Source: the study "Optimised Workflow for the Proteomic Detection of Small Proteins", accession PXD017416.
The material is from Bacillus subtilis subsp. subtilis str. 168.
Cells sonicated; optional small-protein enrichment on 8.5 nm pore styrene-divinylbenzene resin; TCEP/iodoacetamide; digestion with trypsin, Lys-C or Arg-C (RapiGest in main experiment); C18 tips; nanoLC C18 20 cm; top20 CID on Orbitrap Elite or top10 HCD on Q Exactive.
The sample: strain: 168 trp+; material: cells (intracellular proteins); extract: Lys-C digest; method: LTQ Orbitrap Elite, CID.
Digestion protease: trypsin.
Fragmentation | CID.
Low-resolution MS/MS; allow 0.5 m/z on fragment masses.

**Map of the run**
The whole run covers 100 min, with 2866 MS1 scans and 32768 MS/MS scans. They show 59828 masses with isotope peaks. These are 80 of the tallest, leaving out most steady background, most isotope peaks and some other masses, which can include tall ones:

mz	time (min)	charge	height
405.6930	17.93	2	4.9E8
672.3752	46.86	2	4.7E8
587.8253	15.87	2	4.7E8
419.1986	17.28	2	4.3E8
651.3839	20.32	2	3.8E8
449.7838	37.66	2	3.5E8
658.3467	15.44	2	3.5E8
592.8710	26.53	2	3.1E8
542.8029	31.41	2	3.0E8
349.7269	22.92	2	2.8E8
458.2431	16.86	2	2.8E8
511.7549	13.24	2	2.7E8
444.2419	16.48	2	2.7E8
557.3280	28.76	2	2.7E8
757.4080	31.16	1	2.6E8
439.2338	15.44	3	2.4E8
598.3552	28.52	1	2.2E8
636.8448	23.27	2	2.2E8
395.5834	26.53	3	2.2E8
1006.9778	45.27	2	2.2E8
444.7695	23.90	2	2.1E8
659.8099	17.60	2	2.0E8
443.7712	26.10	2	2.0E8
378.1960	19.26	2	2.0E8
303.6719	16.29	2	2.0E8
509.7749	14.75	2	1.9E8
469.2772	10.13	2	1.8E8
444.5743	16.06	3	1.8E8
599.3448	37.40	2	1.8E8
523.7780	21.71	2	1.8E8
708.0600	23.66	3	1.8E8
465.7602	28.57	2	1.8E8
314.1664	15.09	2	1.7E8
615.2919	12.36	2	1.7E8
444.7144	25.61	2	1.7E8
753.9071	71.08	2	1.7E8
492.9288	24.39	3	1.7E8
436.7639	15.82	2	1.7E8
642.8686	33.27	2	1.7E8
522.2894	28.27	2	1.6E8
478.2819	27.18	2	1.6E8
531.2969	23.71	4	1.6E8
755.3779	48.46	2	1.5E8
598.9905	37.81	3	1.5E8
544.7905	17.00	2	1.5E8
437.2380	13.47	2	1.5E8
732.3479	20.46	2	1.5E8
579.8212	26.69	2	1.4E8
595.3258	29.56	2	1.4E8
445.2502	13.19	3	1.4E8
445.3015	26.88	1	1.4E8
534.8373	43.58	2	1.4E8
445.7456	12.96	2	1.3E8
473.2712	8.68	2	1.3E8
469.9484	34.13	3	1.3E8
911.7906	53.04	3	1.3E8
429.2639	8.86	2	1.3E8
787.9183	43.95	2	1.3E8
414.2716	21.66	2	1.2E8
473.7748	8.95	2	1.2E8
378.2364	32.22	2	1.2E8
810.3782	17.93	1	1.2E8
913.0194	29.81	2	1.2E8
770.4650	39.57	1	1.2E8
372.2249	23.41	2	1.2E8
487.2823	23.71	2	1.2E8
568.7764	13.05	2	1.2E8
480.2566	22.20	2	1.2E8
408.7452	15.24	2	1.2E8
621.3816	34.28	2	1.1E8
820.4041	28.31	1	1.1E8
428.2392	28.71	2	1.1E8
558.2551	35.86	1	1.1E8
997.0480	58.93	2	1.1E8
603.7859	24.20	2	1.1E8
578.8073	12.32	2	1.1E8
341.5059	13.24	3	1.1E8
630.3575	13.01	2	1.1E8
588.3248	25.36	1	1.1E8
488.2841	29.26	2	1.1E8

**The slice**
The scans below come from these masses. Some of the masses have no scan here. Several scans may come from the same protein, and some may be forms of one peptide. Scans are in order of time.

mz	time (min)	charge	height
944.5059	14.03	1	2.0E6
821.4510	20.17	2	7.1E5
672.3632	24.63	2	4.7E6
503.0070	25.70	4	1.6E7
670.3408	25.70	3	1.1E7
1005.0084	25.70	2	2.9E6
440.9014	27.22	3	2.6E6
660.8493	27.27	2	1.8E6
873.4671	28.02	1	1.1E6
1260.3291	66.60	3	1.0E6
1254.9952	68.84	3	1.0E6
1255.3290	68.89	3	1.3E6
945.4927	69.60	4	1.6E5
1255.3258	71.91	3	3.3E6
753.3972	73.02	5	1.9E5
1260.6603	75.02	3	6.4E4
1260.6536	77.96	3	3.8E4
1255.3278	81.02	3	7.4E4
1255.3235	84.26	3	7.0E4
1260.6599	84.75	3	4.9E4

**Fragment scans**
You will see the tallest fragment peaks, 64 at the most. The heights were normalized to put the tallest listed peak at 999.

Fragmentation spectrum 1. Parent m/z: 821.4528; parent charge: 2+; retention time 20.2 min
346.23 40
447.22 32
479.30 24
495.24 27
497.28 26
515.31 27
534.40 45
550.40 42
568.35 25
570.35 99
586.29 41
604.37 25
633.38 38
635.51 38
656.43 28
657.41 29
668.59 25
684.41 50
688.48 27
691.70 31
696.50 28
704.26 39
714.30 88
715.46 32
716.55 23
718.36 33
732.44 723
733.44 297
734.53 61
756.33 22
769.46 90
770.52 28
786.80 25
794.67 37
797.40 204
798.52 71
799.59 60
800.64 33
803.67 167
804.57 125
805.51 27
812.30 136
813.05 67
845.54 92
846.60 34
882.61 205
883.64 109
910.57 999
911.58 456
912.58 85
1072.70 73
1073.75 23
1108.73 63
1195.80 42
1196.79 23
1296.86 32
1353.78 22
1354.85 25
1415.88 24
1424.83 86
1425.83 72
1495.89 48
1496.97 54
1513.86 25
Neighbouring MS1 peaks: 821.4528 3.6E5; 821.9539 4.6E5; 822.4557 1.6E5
Candidate: ARAAAENIIPTSTGAAK
Chance of being right: 0.99
Other contenders: none found
Annotated peaks:
y4	346.23
y5 +T	447.22
y6 +S	534.40
y7 +T	635.51
y8 +P	732.44
y9 +I	845.54
y11 +NI	1072.70
b6	570.35
b7 +N	684.41
b8 +I	797.40
b9 +I	910.57
b11 +PT	1108.73
b12 +S	1195.80
b13 +T	1296.86
b14 +G	1353.78
b15 +A	1424.83
b16 +A	1495.89
a7	656.43
a8	769.46
a9	882.61
precursor-18^2+	812.30
y8 iso1	733.44
b8 iso1	798.52
y9 iso1	846.60
b9 iso1	911.58
y11 iso1	1073.75
b12 iso1	1196.79
b15 iso1	1425.83
b16 iso1	1496.97

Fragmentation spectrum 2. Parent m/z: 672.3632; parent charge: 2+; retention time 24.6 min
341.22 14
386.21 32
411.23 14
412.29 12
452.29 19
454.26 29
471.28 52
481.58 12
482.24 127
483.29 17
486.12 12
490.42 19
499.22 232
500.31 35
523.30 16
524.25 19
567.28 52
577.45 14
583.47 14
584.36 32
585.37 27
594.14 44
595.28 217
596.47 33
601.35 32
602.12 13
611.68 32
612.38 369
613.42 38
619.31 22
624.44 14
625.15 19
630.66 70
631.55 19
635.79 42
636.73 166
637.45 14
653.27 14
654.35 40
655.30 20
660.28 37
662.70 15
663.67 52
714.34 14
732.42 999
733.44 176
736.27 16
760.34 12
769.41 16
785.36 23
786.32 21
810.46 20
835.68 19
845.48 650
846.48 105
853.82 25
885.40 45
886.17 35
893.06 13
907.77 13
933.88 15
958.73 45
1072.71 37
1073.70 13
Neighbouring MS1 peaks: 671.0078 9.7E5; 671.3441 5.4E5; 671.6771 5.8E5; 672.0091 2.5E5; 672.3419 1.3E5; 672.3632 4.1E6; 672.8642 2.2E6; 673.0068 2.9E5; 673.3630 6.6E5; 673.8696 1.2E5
Relative to scan 1, this peptide measures about 298.18 Da lighter. Recurring here: that scan's y8, y9 and y11. Moved by the same mass: that scan's b7 to 386.21 (b4 here), b8 to 499.22 (b5 here), b9 to 612.38 (b6 here), b11 to 810.46 (b8 here).
Candidate: AAENIIPTSTGAAK
Chance of being right: 0.99
Other contenders: none found
Annotated peaks:
y8	732.42
y9 +I	845.48
y10 +I	958.73
y11 +N	1072.71
y12^2+ +E	601.35
y13^2+ +A	636.73
b4	386.21
b5 +I	499.22
b6 +I	612.38
b8 +PT	810.46
b5-17	482.24
b6-17	595.28
a5	471.28
a6	584.36
b5-17 iso1	483.29
b5 iso1	500.31
b6-17 iso1	596.47
b6 iso1	613.42
y8 iso1	733.44
y9 iso1	846.48
y11 iso1	1073.70

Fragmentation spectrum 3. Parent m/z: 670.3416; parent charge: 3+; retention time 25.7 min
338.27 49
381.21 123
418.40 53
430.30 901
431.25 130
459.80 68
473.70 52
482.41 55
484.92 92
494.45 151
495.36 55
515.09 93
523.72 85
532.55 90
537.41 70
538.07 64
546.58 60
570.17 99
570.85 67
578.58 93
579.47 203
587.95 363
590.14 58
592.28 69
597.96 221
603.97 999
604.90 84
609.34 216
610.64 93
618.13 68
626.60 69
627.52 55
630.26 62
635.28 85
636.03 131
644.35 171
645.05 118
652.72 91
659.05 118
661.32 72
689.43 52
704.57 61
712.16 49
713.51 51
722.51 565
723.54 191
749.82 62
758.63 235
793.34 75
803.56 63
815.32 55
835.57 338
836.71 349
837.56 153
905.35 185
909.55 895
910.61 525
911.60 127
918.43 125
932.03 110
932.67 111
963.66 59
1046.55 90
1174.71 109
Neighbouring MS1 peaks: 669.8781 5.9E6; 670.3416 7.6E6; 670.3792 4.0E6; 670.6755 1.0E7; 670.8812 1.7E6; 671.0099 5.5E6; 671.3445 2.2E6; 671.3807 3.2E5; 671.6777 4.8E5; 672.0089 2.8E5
Candidate: TVHSYTNDQQILDLPHK
Chance of being right: 0.99
Other contenders: none found
Annotated peaks:
y3 +PHK	381.21
y4 +L	494.45
y5 +D	609.34
y6 +L	722.51
y7 +I	835.57
y7^2+	418.40
y8 +Q	963.66
y8^2+	482.41
y9^2+ +Q	546.58
y10^2+ +D	603.97
y14^2+	836.71
y15^2+ +H	905.35
b3 +TVH	338.27
b6 +SYT	689.43
b8 +ND	918.43
b8^2+	459.80
b9 +Q	1046.55
b9^2+	523.72
b10^2+ +Q	587.95
b11^2+ +I	644.35
b13^2+ +LD	758.63
b16^2+ +LPH	932.03
y5-17	592.28
y9-18^2+	537.41
b11-18^2+	635.28
y4 iso1	495.36
y6 iso1	723.54

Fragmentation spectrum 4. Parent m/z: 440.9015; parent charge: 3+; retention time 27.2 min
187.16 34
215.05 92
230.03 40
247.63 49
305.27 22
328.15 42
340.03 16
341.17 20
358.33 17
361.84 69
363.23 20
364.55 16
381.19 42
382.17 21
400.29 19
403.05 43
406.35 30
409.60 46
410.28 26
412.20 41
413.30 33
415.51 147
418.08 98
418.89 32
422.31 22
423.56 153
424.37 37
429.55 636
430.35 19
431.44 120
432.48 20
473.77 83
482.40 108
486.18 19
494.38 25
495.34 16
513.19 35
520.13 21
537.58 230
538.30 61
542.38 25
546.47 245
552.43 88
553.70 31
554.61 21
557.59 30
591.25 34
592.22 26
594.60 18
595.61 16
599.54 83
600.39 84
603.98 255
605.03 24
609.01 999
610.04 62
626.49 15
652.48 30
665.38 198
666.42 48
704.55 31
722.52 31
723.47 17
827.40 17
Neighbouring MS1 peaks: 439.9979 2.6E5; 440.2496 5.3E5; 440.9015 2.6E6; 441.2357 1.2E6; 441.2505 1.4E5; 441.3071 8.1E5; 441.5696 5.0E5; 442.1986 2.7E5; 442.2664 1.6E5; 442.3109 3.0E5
Compared with scan 3, the neutral mass is about 688.32 Da lighter. The peaks in common include scan 3's y3, y4, y5, y6, y7^2+, y8^2+, y9^2+ and y10^2+. Shifted by that mass: scan 3's b8 to 230.03 (b2 here).
Candidate: NDQQILDLPHK
Chance of being right: 0.99
Other contenders: none found
Annotated peaks:
y3 +PHK	381.19
y4 +L	494.38
y5 +D	609.01
y5^2+	305.27
y6 +L	722.52
y6^2+	361.84
y7^2+ +I	418.08
y8^2+ +Q	482.40
y9^2+ +Q	546.47
y10^2+ +D	603.98
b2 +ND	230.03
b7	827.40
y3-18	363.23
y8-17^2+ or y8-18^2+	473.77
y5 iso1	610.04
y6 iso1	723.47

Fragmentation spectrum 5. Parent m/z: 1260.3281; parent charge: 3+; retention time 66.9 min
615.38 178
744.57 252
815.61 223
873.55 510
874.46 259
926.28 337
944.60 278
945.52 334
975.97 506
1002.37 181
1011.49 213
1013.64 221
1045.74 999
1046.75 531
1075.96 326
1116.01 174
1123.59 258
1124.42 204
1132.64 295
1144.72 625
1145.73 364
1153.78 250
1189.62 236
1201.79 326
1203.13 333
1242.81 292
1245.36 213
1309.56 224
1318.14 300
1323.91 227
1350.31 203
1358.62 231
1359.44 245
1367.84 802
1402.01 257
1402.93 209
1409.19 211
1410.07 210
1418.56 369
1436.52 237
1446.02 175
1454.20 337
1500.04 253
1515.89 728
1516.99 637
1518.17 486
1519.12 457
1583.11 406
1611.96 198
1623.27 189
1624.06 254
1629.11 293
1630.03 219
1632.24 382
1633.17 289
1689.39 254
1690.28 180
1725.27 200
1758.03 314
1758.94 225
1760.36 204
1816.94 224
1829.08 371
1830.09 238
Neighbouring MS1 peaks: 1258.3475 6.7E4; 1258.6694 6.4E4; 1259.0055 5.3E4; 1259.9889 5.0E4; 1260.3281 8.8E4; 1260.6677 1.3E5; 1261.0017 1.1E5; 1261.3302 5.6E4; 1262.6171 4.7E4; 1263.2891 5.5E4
Candidate: LN(deam)GGAM(ox)RVPTPNVSLVDLVAELNQEVTAEEVNAALK
Chance of being right: 0.45
Other contenders: LNGGAM(ox)RVPTPN(deam)VSLVDLVAELNQEVTAEEVNAALK, probability 0.35; LNGGAM(ox)R(cit)VPTPNVSLVDLVAELNQEVTAEEVNAALK, probability 0.05
Positional isomers that this scan does not fully resolve.
Annotated peaks, assuming the first:
y6	615.38
y7 +E	744.57
y8 +E	873.55
y9 +A	944.60
y10 +T	1045.74
y11 +V	1144.72
y14 +NQE	1515.89
y15 +L	1629.11
y16 +E	1758.03
y17 +A	1829.08
b19^2+	975.97
b21^2+ +AE	1075.96
b22^2+ +L	1132.64
b23^2+ +N	1189.62
b25^2+ +QE	1318.14
b26^2+ +V	1367.84
b27^2+ +T	1418.56
b28^2+ +A	1454.20
b30^2+ +EE	1583.11
b31^2+ +V	1632.24
b32^2+ +N	1689.39
b33^2+ +A	1725.27
b34^2+ +A	1760.36
b35^2+ +L	1816.94
y15-17	1611.96
y8 iso1	874.46
y10 iso1	1046.75
y11 iso1	1145.73
y14 iso1	1516.99
y15 iso1	1630.03
y16 iso1	1758.94
y17 iso1	1830.09

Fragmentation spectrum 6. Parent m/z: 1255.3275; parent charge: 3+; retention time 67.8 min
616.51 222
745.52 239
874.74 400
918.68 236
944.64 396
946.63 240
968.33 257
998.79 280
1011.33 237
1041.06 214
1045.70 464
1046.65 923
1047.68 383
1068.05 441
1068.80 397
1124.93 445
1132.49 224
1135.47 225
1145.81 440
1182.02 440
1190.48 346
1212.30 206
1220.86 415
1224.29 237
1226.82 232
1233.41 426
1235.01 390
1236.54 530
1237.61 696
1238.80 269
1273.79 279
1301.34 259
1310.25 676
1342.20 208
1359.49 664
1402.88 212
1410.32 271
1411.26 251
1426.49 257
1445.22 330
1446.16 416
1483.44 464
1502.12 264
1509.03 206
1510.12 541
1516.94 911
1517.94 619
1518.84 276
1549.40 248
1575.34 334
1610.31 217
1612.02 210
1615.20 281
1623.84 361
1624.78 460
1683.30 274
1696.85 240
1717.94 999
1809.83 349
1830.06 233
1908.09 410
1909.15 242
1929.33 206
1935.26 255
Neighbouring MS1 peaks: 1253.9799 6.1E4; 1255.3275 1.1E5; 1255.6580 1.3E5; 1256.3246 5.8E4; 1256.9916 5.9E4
Candidate: LN(deam)GGAMRVPTPNVSLVDLVAELNQEVTAEEVN(deam)AALK
Chance of being right: 0.65
Other contenders: LN(deam)GGAMRVPTPNVSLVDLVAELNQ(deam)EVTAEEVNAALK, probability 0.10; LN(deam)GGAMRVPTPNVSLVDLVAELN(deam)QEVTAEEVNAALK, probability 0.05; something else, probability 0.20
Positional isomers that this scan does not fully resolve.
Annotated peaks, assuming the first:
y6	616.51
y7 +E	745.52
y8 +E	874.74
y10 +TA	1046.65
y11 +V	1145.81
y13 +QE	1402.88
y14 +N	1516.94
y17 +AEL	1830.06
y18 +V	1929.33
y30^2+	1610.31
b10	998.79
b15	1509.03
b18^2+ +VDL	918.68
b19 +V	1935.26
b19^2+	968.33
b21^2+ +AE	1068.05
b22^2+ +L	1124.93
b23^2+ +N	1182.02
b25^2+ +QE	1310.25
b27^2+ +VT	1410.32
b28^2+ +A	1446.16
b31^2+ +EEV	1624.78
b35^2+	1809.83
y15-18	1612.02
b25-18^2+	1301.34
y10 iso1	1047.68
y14 iso1	1517.94

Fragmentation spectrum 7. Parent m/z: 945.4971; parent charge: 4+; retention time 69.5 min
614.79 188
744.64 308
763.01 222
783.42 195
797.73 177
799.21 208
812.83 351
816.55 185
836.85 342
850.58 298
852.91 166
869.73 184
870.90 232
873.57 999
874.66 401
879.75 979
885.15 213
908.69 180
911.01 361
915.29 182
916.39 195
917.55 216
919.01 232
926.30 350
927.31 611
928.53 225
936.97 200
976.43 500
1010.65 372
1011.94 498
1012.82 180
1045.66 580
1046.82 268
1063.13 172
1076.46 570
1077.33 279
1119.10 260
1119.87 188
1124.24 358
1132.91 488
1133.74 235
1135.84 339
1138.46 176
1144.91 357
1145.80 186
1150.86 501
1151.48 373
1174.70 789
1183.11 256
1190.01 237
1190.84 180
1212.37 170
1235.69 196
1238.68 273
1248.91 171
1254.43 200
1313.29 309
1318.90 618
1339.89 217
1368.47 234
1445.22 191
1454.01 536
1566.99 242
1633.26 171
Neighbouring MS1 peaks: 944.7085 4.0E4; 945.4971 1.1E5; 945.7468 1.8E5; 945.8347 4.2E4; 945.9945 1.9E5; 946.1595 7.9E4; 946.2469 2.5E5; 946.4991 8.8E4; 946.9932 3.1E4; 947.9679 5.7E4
Candidate: LN(deam)GGAM(ox)RVPTPNVSLVDLVAELNQEVTAEEVNAALK
Chance of being right: 0.65
Other contenders: LNGGAM(ox)R(cit)VPTPNVSLVDLVAELNQEVTAEEVNAALK, probability 0.05; LNGGAM(ox)RVPTPN(deam)VSLVDLVAELNQEVTAEEVNAALK, probability 0.05; something else, probability 0.25
Positional isomers that this scan does not fully resolve.
Annotated peaks, assuming the first:
y7	744.64
y8 +E	873.57
y10 +TA	1045.66
y11 +V	1144.91
y16^2+	879.75
y17^2+ +A	915.29
b8	816.55
b15^2+	763.01
b16^2+ +V	812.83
b19^2+ +DLV	976.43
b20^2+ +A	1011.94
b21^2+ +E	1076.46
b22^2+ +L	1132.91
b23^2+ +N	1190.01
b28^2+	1454.01
y8 iso1	874.66
y10 iso1	1046.82
y11 iso1	1145.80

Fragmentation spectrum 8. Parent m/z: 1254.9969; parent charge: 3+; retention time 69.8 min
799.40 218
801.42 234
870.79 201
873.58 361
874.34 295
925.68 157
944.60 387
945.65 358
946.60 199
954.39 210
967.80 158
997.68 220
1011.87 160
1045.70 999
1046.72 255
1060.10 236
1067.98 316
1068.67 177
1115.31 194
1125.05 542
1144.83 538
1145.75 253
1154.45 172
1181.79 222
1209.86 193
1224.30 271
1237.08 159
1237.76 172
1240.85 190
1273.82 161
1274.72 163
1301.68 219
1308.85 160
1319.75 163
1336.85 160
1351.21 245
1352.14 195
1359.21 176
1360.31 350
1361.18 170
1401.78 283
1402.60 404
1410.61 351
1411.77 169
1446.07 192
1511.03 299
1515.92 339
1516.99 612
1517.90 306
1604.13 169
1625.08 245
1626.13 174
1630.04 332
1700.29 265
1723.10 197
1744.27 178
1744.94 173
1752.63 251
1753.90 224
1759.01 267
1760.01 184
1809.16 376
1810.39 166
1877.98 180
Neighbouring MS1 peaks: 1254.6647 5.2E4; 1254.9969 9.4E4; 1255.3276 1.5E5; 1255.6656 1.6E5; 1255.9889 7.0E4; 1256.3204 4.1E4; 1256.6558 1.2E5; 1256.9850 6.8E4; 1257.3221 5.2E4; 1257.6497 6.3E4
Candidate: LNGGAMRVPTPN(deam)VSLVDLVAELNQEVTAEEVNAALK
Chance of being right: 0.25
Other contenders: LNGGAMRVPTPNVSLVDLVAELN(deam)QEVTAEEVNAALK, probability 0.20; LN(deam)GGAMRVPTPNVSLVDLVAELNQEVTAEEVNAALK, probability 0.15; LNGGAMRVPTPNVSLVDLVAELNQEVTAEEVNAALK at M+1, probability 0.15; something else, probability 0.25
Annotated peaks, assuming the first:
y8	873.58
y9 +A	944.60
y10 +T	1045.70
y11 +V	1144.83
y12 +E	1273.82
y13 +Q	1401.78
y14 +N	1515.92
b8	799.40
b10 +PT	997.68
b12 +PN(deam)	1209.86
b13 +V	1308.85
b17	1723.10
b21^2+	1067.98
b22^2+ +L	1125.05
b23^2+ +N	1181.79
b27^2+	1410.61
b28^2+ +A	1446.07
b34^2+	1752.63
b35^2+ +L	1809.16
y10 iso1	1046.72
y11 iso1	1145.75

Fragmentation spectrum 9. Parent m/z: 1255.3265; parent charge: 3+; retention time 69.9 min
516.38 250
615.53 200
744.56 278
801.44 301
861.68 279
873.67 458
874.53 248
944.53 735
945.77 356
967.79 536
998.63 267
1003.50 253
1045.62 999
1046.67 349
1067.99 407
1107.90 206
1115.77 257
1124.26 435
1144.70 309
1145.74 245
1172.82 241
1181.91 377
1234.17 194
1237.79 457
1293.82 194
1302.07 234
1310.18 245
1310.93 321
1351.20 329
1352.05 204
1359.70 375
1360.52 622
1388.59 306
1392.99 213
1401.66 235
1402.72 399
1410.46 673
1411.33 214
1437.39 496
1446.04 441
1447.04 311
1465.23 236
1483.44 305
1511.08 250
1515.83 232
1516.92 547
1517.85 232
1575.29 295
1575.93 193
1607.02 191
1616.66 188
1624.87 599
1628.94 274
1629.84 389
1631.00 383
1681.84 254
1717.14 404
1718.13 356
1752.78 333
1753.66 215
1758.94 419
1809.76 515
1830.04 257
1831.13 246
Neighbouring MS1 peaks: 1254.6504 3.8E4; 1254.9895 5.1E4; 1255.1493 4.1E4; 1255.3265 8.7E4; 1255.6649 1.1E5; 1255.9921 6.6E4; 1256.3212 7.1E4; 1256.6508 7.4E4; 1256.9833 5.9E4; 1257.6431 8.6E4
Candidate: LN(deam)GGAMRVPTPNVSLVDLVAELN(deam)QEVTAEEVNAALK
Chance of being right: 0.50
Other contenders: LN(deam)GGAMRVPTPNVSLVDLVAELNQ(deam)EVTAEEVNAALK, probability 0.20; LN(deam)GGAMRVPTPNVSLVDLVAELNQEVTAEEVNAALK at M+1, probability 0.15; LNGGAMRVPTPN(deam)VSLVDLVAELN(deam)QEVTAEEVNAALK, probability 0.05; something else, probability 0.10
Annotated peaks, assuming the first:
y5	516.38
y6 +V	615.53
y7 +E	744.56
y8 +E	873.67
y9 +A	944.53
y10 +T	1045.62
y11 +V	1144.70
y14 +N(deam)QE	1516.92
y15 +L	1629.84
y16 +E	1758.94
y17 +A	1830.04
b10	998.63
b20^2+	1003.50
b21^2+ +E	1067.99
b25^2+	1310.93
b26^2+ +V	1360.52
b29^2+ +TAE	1511.08
b30^2+ +E	1575.29
b31^2+ +V	1624.87
b32^2+ +N	1681.84
b34^2+ +AA	1752.78
b35^2+ +L	1809.76
b22-18^2+	1115.77
b28-18^2+	1437.39
y13 or b27-18^2+	1401.66
y8 iso1	874.53
y10 iso1	1046.67
y11 iso1	1145.74
y14 iso1	1517.85
y15 iso1	1631.00
y17 iso1	1831.13

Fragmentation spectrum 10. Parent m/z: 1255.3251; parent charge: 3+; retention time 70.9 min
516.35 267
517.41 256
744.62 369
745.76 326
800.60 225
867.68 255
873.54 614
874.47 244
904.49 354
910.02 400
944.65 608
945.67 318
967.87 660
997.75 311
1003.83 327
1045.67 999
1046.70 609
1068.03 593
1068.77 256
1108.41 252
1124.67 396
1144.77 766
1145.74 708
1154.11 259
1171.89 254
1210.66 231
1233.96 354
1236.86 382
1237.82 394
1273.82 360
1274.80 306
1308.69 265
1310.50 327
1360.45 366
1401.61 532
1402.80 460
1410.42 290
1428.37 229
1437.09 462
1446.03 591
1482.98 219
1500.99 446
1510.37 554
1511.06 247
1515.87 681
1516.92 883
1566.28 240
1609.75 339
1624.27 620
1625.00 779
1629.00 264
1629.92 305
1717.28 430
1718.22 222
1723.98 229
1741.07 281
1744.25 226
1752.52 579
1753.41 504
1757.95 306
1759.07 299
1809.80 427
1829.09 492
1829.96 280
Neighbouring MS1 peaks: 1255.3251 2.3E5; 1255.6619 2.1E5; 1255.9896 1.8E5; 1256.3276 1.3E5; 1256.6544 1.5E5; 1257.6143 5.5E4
Candidate: LNGGAMRVPTPN(deam)VSLVDLVAELNQEVTAEEVNAALK at M+1
Chance of being right: 0.20
Other contenders: LN(deam)GGAMRVPTPNVSLVDLVAELN(deam)QEVTAEEVNAALK, probability 0.15; LNGGAMR(cit)VPTPNVSLVDLVAELN(deam)QEVTAEEVNAALK, probability 0.10; LN(deam)GGAMRVPTPNVSLVDLVAELNQ(deam)EVTAEEVNAALK, probability 0.10; something else, probability 0.45
Annotated peaks, assuming the first:
y7	744.62
y8 +E	873.54
y9 +A	944.65
y10 +T	1045.67
y11 +V	1144.77
y12 +E	1273.82
y14 +NQ	1515.87
y15 +L	1629.00
y16 +E	1757.95
y17 +A	1829.09
y28^2+	1482.98
b10	997.75
b13 +PN(deam)V	1308.69
b20^2+	1003.83
b21^2+ +E	1068.03
b22^2+ +L	1124.67
b25^2+ +NQE	1310.50
b27^2+ +VT	1410.42
b28^2+ +A	1446.03
b29^2+ +E	1510.37
b31^2+ +EV	1624.27
b33^2+ +NA	1717.28
b34^2+ +A	1752.52
y5 or a6	516.35
y8 iso1	874.47
y9 iso1	945.67
y10 iso1	1046.70
y12 iso1	1274.80
y15 iso1	1629.92
y16 iso1	1759.07
y17 iso1	1829.96

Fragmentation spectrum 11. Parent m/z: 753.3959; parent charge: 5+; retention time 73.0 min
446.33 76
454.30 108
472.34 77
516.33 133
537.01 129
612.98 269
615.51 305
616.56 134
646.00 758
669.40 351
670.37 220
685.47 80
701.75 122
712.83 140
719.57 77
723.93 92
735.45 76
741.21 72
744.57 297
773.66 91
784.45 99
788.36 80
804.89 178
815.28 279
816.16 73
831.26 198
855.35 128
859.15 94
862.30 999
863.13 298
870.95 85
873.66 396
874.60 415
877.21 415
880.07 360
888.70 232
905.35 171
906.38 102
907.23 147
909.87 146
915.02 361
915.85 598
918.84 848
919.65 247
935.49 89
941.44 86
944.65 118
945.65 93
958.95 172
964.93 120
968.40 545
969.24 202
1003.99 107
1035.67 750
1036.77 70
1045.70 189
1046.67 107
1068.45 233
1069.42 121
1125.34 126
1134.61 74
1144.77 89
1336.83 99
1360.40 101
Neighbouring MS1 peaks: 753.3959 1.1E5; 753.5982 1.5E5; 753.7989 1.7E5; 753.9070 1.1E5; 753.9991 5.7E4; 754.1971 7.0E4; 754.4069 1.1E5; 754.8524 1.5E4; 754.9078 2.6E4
Candidate: LN(deam)GGAMRVPTPNVSLVDLVAELNQEVTAEEVNAALK
Chance of being right: 0.55
Other contenders: LNGGAMRVPTPN(deam)VSLVDLVAELNQEVTAEEVNAALK, probability 0.10; something else, probability 0.35
Positional isomers that this scan does not fully resolve.
Annotated peaks, assuming the first:
y5	516.33
y6 +V	615.51
y7 +E	744.57
y8 +E	873.66
y9 +A	944.65
y10 +T	1045.70
y11 +V	1144.77
y15^2+	815.28
y17^2+ +AE	915.02
y18^2+ +V	964.93
b16^2+	804.89
b17^2+ +D	862.30
b18^2+ +L	918.84
b19^2+ +V	968.40
b20^2+ +A	1003.99
b21^2+ +E	1068.45
y13^2+ or b7	701.75
y6 iso1	616.56
y10 iso1	1046.67

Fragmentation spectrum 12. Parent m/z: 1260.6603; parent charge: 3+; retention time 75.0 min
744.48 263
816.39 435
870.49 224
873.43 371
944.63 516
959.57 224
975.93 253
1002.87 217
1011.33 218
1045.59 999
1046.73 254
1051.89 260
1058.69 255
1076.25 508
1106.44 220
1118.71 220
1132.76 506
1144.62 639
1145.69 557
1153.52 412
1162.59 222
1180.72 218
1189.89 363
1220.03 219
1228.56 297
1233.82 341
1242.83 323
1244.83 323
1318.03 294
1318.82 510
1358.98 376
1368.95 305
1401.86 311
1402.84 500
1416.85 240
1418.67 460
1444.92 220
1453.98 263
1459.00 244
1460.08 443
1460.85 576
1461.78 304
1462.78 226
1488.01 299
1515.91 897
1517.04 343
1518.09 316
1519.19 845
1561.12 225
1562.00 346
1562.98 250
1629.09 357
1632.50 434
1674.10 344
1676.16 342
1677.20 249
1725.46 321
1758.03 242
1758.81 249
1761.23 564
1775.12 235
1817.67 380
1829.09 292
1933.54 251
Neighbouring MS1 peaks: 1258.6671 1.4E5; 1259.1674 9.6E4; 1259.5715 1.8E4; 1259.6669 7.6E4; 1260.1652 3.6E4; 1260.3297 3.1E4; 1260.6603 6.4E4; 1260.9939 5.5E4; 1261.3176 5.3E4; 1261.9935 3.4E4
Candidate: LNGGAM(ox)RVPTPN(deam)VSLVDLVAELNQEVTAEEVNAALK at M+1
Chance of being right: 0.30
Other contenders: LN(deam)GGAM(ox)RVPTPNVSLVDLVAELN(deam)QEVTAEEVNAALK, probability 0.20; LN(deam)GGAM(ox)RVPTPN(deam)VSLVDLVAELNQEVTAEEVNAALK, probability 0.20; LN(deam)GGAM(ox)RVPTPNVSLVDLVAELNQ(deam)EVTAEEVNAALK, probability 0.05; something else, probability 0.25
Annotated peaks, assuming the first:
y7	744.48
y8 +E	873.43
y9 +A	944.63
y10 +T	1045.59
y11 +V	1144.62
y13 +QE	1401.86
y14 +N	1515.91
y15 +L	1629.09
y16 +E	1758.03
y17 +A	1829.09
y23^2+	1228.56
b19^2+	975.93
b21^2+ +AE	1076.25
b22^2+ +L	1132.76
b23^2+ +N	1189.89
b27^2+	1418.67
b28^2+ +A	1453.98
b31^2+ +EEV	1632.50
b20-18^2+	1002.87
b23-18^2+	1180.72
b28-18^2+	1444.92
y10 iso1	1046.73
y11 iso1	1145.69
y14 iso1	1517.04

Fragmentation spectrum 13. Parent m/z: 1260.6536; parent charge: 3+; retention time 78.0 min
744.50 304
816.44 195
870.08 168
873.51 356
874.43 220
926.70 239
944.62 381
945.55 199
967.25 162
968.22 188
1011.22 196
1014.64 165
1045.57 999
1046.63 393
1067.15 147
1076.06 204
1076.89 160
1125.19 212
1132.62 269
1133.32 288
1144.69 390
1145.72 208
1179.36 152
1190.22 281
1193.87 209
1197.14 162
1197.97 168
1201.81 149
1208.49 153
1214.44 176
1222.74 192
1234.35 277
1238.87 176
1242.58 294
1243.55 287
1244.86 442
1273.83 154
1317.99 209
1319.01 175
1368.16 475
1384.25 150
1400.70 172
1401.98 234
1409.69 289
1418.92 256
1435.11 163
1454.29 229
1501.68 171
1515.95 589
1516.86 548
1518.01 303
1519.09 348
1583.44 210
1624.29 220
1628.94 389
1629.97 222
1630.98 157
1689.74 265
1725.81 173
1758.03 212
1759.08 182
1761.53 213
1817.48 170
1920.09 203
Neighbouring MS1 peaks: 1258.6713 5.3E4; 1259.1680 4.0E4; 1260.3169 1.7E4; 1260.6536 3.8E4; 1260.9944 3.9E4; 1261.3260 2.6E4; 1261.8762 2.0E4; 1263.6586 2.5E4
Candidate: LN(deam)GGAM(ox)RVPTPNVSLVDLVAELN(deam)QEVTAEEVNAALK
Chance of being right: 0.65
Other contenders: LN(deam)GGAM(ox)RVPTPNVSLVDLVAELNQ(deam)EVTAEEVNAALK, probability 0.10; LNGGAM(ox)R(cit)VPTPNVSLVDLVAELN(deam)QEVTAEEVNAALK, probability 0.05; something else, probability 0.20
Positional isomers that this scan does not fully resolve.
Annotated peaks, assuming the first:
y7	744.50
y8 +E	873.51
y9 +A	944.62
y10 +T	1045.57
y11 +V	1144.69
y12 +E	1273.83
y14 +N(deam)Q	1516.86
b8	816.44
b10 +PT	1014.64
b17^2+	870.08
b18^2+ +L	926.70
b21^2+ +VAE	1076.06
b22^2+ +L	1132.62
b23^2+ +N(deam)	1190.22
b26^2+ +QEV	1368.16
b27^2+ +T	1418.92
b28^2+ +A	1454.29
b29^2+ +E	1519.09
b30^2+ +E	1583.44
b35^2+	1817.48
b19-18^2+	967.25
b21-18^2+	1067.15
y8 iso1	874.43
y9 iso1	945.55
y10 iso1	1046.63
y11 iso1	1145.72
y14 iso1	1518.01

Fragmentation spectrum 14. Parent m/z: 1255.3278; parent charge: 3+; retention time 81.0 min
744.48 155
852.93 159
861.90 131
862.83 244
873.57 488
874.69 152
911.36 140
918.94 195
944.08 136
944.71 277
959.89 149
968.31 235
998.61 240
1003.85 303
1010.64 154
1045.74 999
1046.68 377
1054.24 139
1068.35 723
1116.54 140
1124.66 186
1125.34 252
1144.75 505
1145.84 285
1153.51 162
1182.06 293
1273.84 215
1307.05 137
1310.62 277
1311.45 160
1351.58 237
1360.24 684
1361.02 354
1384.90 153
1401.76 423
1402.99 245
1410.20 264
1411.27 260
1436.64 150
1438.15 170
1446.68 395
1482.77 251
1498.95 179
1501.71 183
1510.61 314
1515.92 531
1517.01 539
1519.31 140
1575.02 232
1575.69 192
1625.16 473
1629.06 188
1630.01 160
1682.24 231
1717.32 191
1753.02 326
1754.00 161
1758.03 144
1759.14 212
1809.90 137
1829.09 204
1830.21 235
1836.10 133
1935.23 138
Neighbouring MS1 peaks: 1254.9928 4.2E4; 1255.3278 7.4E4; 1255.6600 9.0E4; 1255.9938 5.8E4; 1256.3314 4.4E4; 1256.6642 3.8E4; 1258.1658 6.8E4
Candidate: LN(deam)GGAMRVPTPNVSLVDLVAELN(deam)QEVTAEEVNAALK
Chance of being right: 0.40
Other contenders: LN(deam)GGAMRVPTPN(deam)VSLVDLVAELNQEVTAEEVNAALK, probability 0.35; something else, probability 0.25
Positional isomers that this scan does not fully resolve.
Annotated peaks, assuming the first:
y7	744.48
y8 +E	873.57
y9 +A	944.71
y10 +T	1045.74
y11 +V	1144.75
y12 +E	1273.84
y13 +Q	1401.76
y14 +N(deam)	1517.01
y16 +EL	1759.14
y28^2+	1482.77
b10	998.61
b18	1836.10
b18^2+	918.94
b19 +V	1935.23
b19^2+	968.31
b20^2+ +A	1003.85
b21^2+ +E	1068.35
b22^2+ +L	1124.66
b26^2+	1360.24
b28^2+ +TA	1446.68
b29^2+ +E	1510.61
b30^2+ +E	1575.69
b31^2+ +V	1625.16
b32^2+ +N	1682.24
b34^2+ +AA	1753.02
b35^2+ +L	1809.90
y13-17	1384.90
y14-18	1498.95
b26-18^2+	1351.58
y8 iso1	874.69
y10 iso1	1046.68
y11 iso1	1145.84

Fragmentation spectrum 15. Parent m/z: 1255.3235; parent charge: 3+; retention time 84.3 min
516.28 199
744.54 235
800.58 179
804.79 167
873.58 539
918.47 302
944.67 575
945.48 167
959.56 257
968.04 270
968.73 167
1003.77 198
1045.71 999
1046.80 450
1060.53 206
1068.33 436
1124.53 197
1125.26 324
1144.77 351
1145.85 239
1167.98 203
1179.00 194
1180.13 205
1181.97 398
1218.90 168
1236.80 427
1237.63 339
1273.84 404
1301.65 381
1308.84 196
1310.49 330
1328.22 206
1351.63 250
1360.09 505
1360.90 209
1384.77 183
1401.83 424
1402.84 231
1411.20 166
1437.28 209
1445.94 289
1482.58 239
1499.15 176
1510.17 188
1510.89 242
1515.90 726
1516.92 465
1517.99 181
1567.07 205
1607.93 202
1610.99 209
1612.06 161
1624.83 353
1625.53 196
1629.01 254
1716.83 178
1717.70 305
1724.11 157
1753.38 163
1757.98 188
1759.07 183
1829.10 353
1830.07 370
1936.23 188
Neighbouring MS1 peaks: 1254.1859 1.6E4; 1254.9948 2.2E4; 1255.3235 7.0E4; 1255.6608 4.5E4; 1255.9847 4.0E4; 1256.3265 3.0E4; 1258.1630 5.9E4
Candidate: LNGGAMR(cit)VPTPNVSLVDLVAELN(deam)QEVTAEEVNAALK
Chance of being right: 0.30
Other contenders: LN(deam)GGAMRVPTPNVSLVDLVAELNQEVTAEEVNAALK at M+1, probability 0.20; LN(deam)GGAMRVPTPNVSLVDLVAELN(deam)QEVTAEEVNAALK, probability 0.10; LNGGAMR(cit)VPTPN(deam)VSLVDLVAELNQEVTAEEVNAALK, probability 0.10; something else, probability 0.30
Annotated peaks, assuming the first:
y7	744.54
y8 +E	873.58
y9 +A	944.67
y10 +T	1045.71
y11 +V	1144.77
y12 +E	1273.84
y13 +Q	1401.83
y14 +N(deam)	1516.92
y17 +AEL	1830.07
y30^2+	1610.99
b8	800.58
b13	1308.84
b16 +SLV	1607.93
b16^2+	804.79
b18^2+ +DL	918.47
b19^2+ +V	968.04
b20^2+ +A	1003.77
b21^2+ +E	1068.33
b23^2+ +LN(deam)	1181.97
b26^2+ +QEV	1360.09
b27^2+ +T	1411.20
b29^2+ +AE	1510.89
b31^2+ +EV	1624.83
b33^2+ +NA	1717.70
b34^2+ +A	1753.38
y13-17	1384.77
b28-18^2+	1437.28
y9 iso1	945.48
y10 iso1	1046.80
y11 iso1	1145.85
y13 iso1	1402.84
y14 iso1	1517.99

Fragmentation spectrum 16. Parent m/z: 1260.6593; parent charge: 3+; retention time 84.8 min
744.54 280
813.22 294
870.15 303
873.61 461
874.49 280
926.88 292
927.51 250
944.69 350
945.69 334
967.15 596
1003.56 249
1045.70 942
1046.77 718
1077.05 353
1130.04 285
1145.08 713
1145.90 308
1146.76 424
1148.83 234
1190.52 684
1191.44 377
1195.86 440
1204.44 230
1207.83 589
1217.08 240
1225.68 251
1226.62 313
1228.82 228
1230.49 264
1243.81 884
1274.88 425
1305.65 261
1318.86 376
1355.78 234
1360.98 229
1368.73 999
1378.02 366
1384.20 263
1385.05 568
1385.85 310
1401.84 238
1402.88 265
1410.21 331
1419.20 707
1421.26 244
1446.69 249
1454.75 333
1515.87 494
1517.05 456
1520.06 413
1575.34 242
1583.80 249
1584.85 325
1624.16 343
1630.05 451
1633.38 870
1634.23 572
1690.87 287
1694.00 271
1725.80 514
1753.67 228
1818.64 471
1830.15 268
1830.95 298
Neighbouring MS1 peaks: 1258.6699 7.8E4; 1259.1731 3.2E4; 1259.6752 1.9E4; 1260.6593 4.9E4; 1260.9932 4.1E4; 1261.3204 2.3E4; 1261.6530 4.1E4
Candidate: LN(deam)GGAM(ox)RVPTPN(deam)VSLVDLVAELNQEVTAEEVNAALK
Chance of being right: 0.25
Other contenders: LN(deam)GGAM(ox)RVPTPNVSLVDLVAELN(deam)QEVTAEEVNAALK, probability 0.15; LNGGAM(ox)RVPTPN(deam)VSLVDLVAELNQEVTAEEVNAALK at M+1, probability 0.10; LNGGAM(ox)RVPTPN(deam)VSLVDLVAELN(deam)QEVTAEEVNAALK, probability 0.10; something else, probability 0.40
Annotated peaks, assuming the first:
y7	744.54
y8 +E	873.61
y9 +A	944.69
y10 +T	1045.70
y13 +QEV	1401.84
y14 +N	1515.87
y26^2+	1384.20
y32^3+	1146.76
b12	1226.62
b16^2+	813.22
b21^2+	1077.05
b23^2+ +LN	1190.52
b25^2+ +QE	1318.86
b27^2+ +VT	1419.20
b33^2+	1725.80
y8 iso1	874.49
y10 iso1	1046.77
y14 iso1	1517.05

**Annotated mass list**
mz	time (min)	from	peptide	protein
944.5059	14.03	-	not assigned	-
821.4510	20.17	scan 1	ARAAAENIIPTSTGAAK	gapA
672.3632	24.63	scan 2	AAENIIPTSTGAAK	gapA
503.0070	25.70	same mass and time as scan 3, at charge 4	TVHSYTNDQQILDLPHK	gapA
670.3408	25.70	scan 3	TVHSYTNDQQILDLPHK	gapA
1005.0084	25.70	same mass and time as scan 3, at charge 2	TVHSYTNDQQILDLPHK	gapA
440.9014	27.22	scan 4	NDQQILDLPHK	gapA
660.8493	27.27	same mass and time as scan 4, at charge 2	NDQQILDLPHK	gapA
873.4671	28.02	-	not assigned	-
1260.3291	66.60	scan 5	LN(deam)GGAM(ox)RVPTPNVSLVDLVAELNQEVTAEEVNAALK (site uncertain)	gapA
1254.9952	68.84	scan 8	LNGGAMRVPTPN(deam)VSLVDLVAELNQEVTAEEVNAALK (only a guess)	gapA, if the peptide is right
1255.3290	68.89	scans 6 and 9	LN(deam)GGAMRVPTPNVSLVDLVAELNQEVTAEEVN(deam)AALK (uncertain)	gapA, if the peptide is right
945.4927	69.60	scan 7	LN(deam)GGAM(ox)RVPTPNVSLVDLVAELNQEVTAEEVNAALK (uncertain)	gapA, if the peptide is right
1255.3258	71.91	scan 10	LNGGAMRVPTPN(deam)VSLVDLVAELNQEVTAEEVNAALK at M+1 (only a guess)	gapA, if the peptide is right
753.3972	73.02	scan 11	LN(deam)GGAMRVPTPNVSLVDLVAELNQEVTAEEVNAALK (uncertain)	gapA, if the peptide is right
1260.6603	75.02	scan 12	LNGGAM(ox)RVPTPN(deam)VSLVDLVAELNQEVTAEEVNAALK at M+1 (only a guess)	gapA, if the peptide is right
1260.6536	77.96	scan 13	LN(deam)GGAM(ox)RVPTPNVSLVDLVAELN(deam)QEVTAEEVNAALK (uncertain)	gapA, if the peptide is right
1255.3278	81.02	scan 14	LN(deam)GGAMRVPTPNVSLVDLVAELN(deam)QEVTAEEVNAALK (only a guess)	gapA, if the peptide is right
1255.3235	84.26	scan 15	LNGGAMR(cit)VPTPNVSLVDLVAELN(deam)QEVTAEEVNAALK (only a guess)	gapA, if the peptide is right
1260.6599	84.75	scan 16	LN(deam)GGAM(ox)RVPTPN(deam)VSLVDLVAELNQEVTAEEVNAALK (only a guess)	gapA, if the peptide is right

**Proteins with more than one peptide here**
- Scans 1, 2, 3, 4, 5 and 9: 5 peptides of Glyceraldehyde-3-phosphate dehydrogenase 1 (gapA, P09124). These scans cover residues 177-193, 198-214 and 227-262 of its 335 residues. Scans 6, 7, 8, 10, 11, 12, 13, 14, 15 and 16 may belong here too.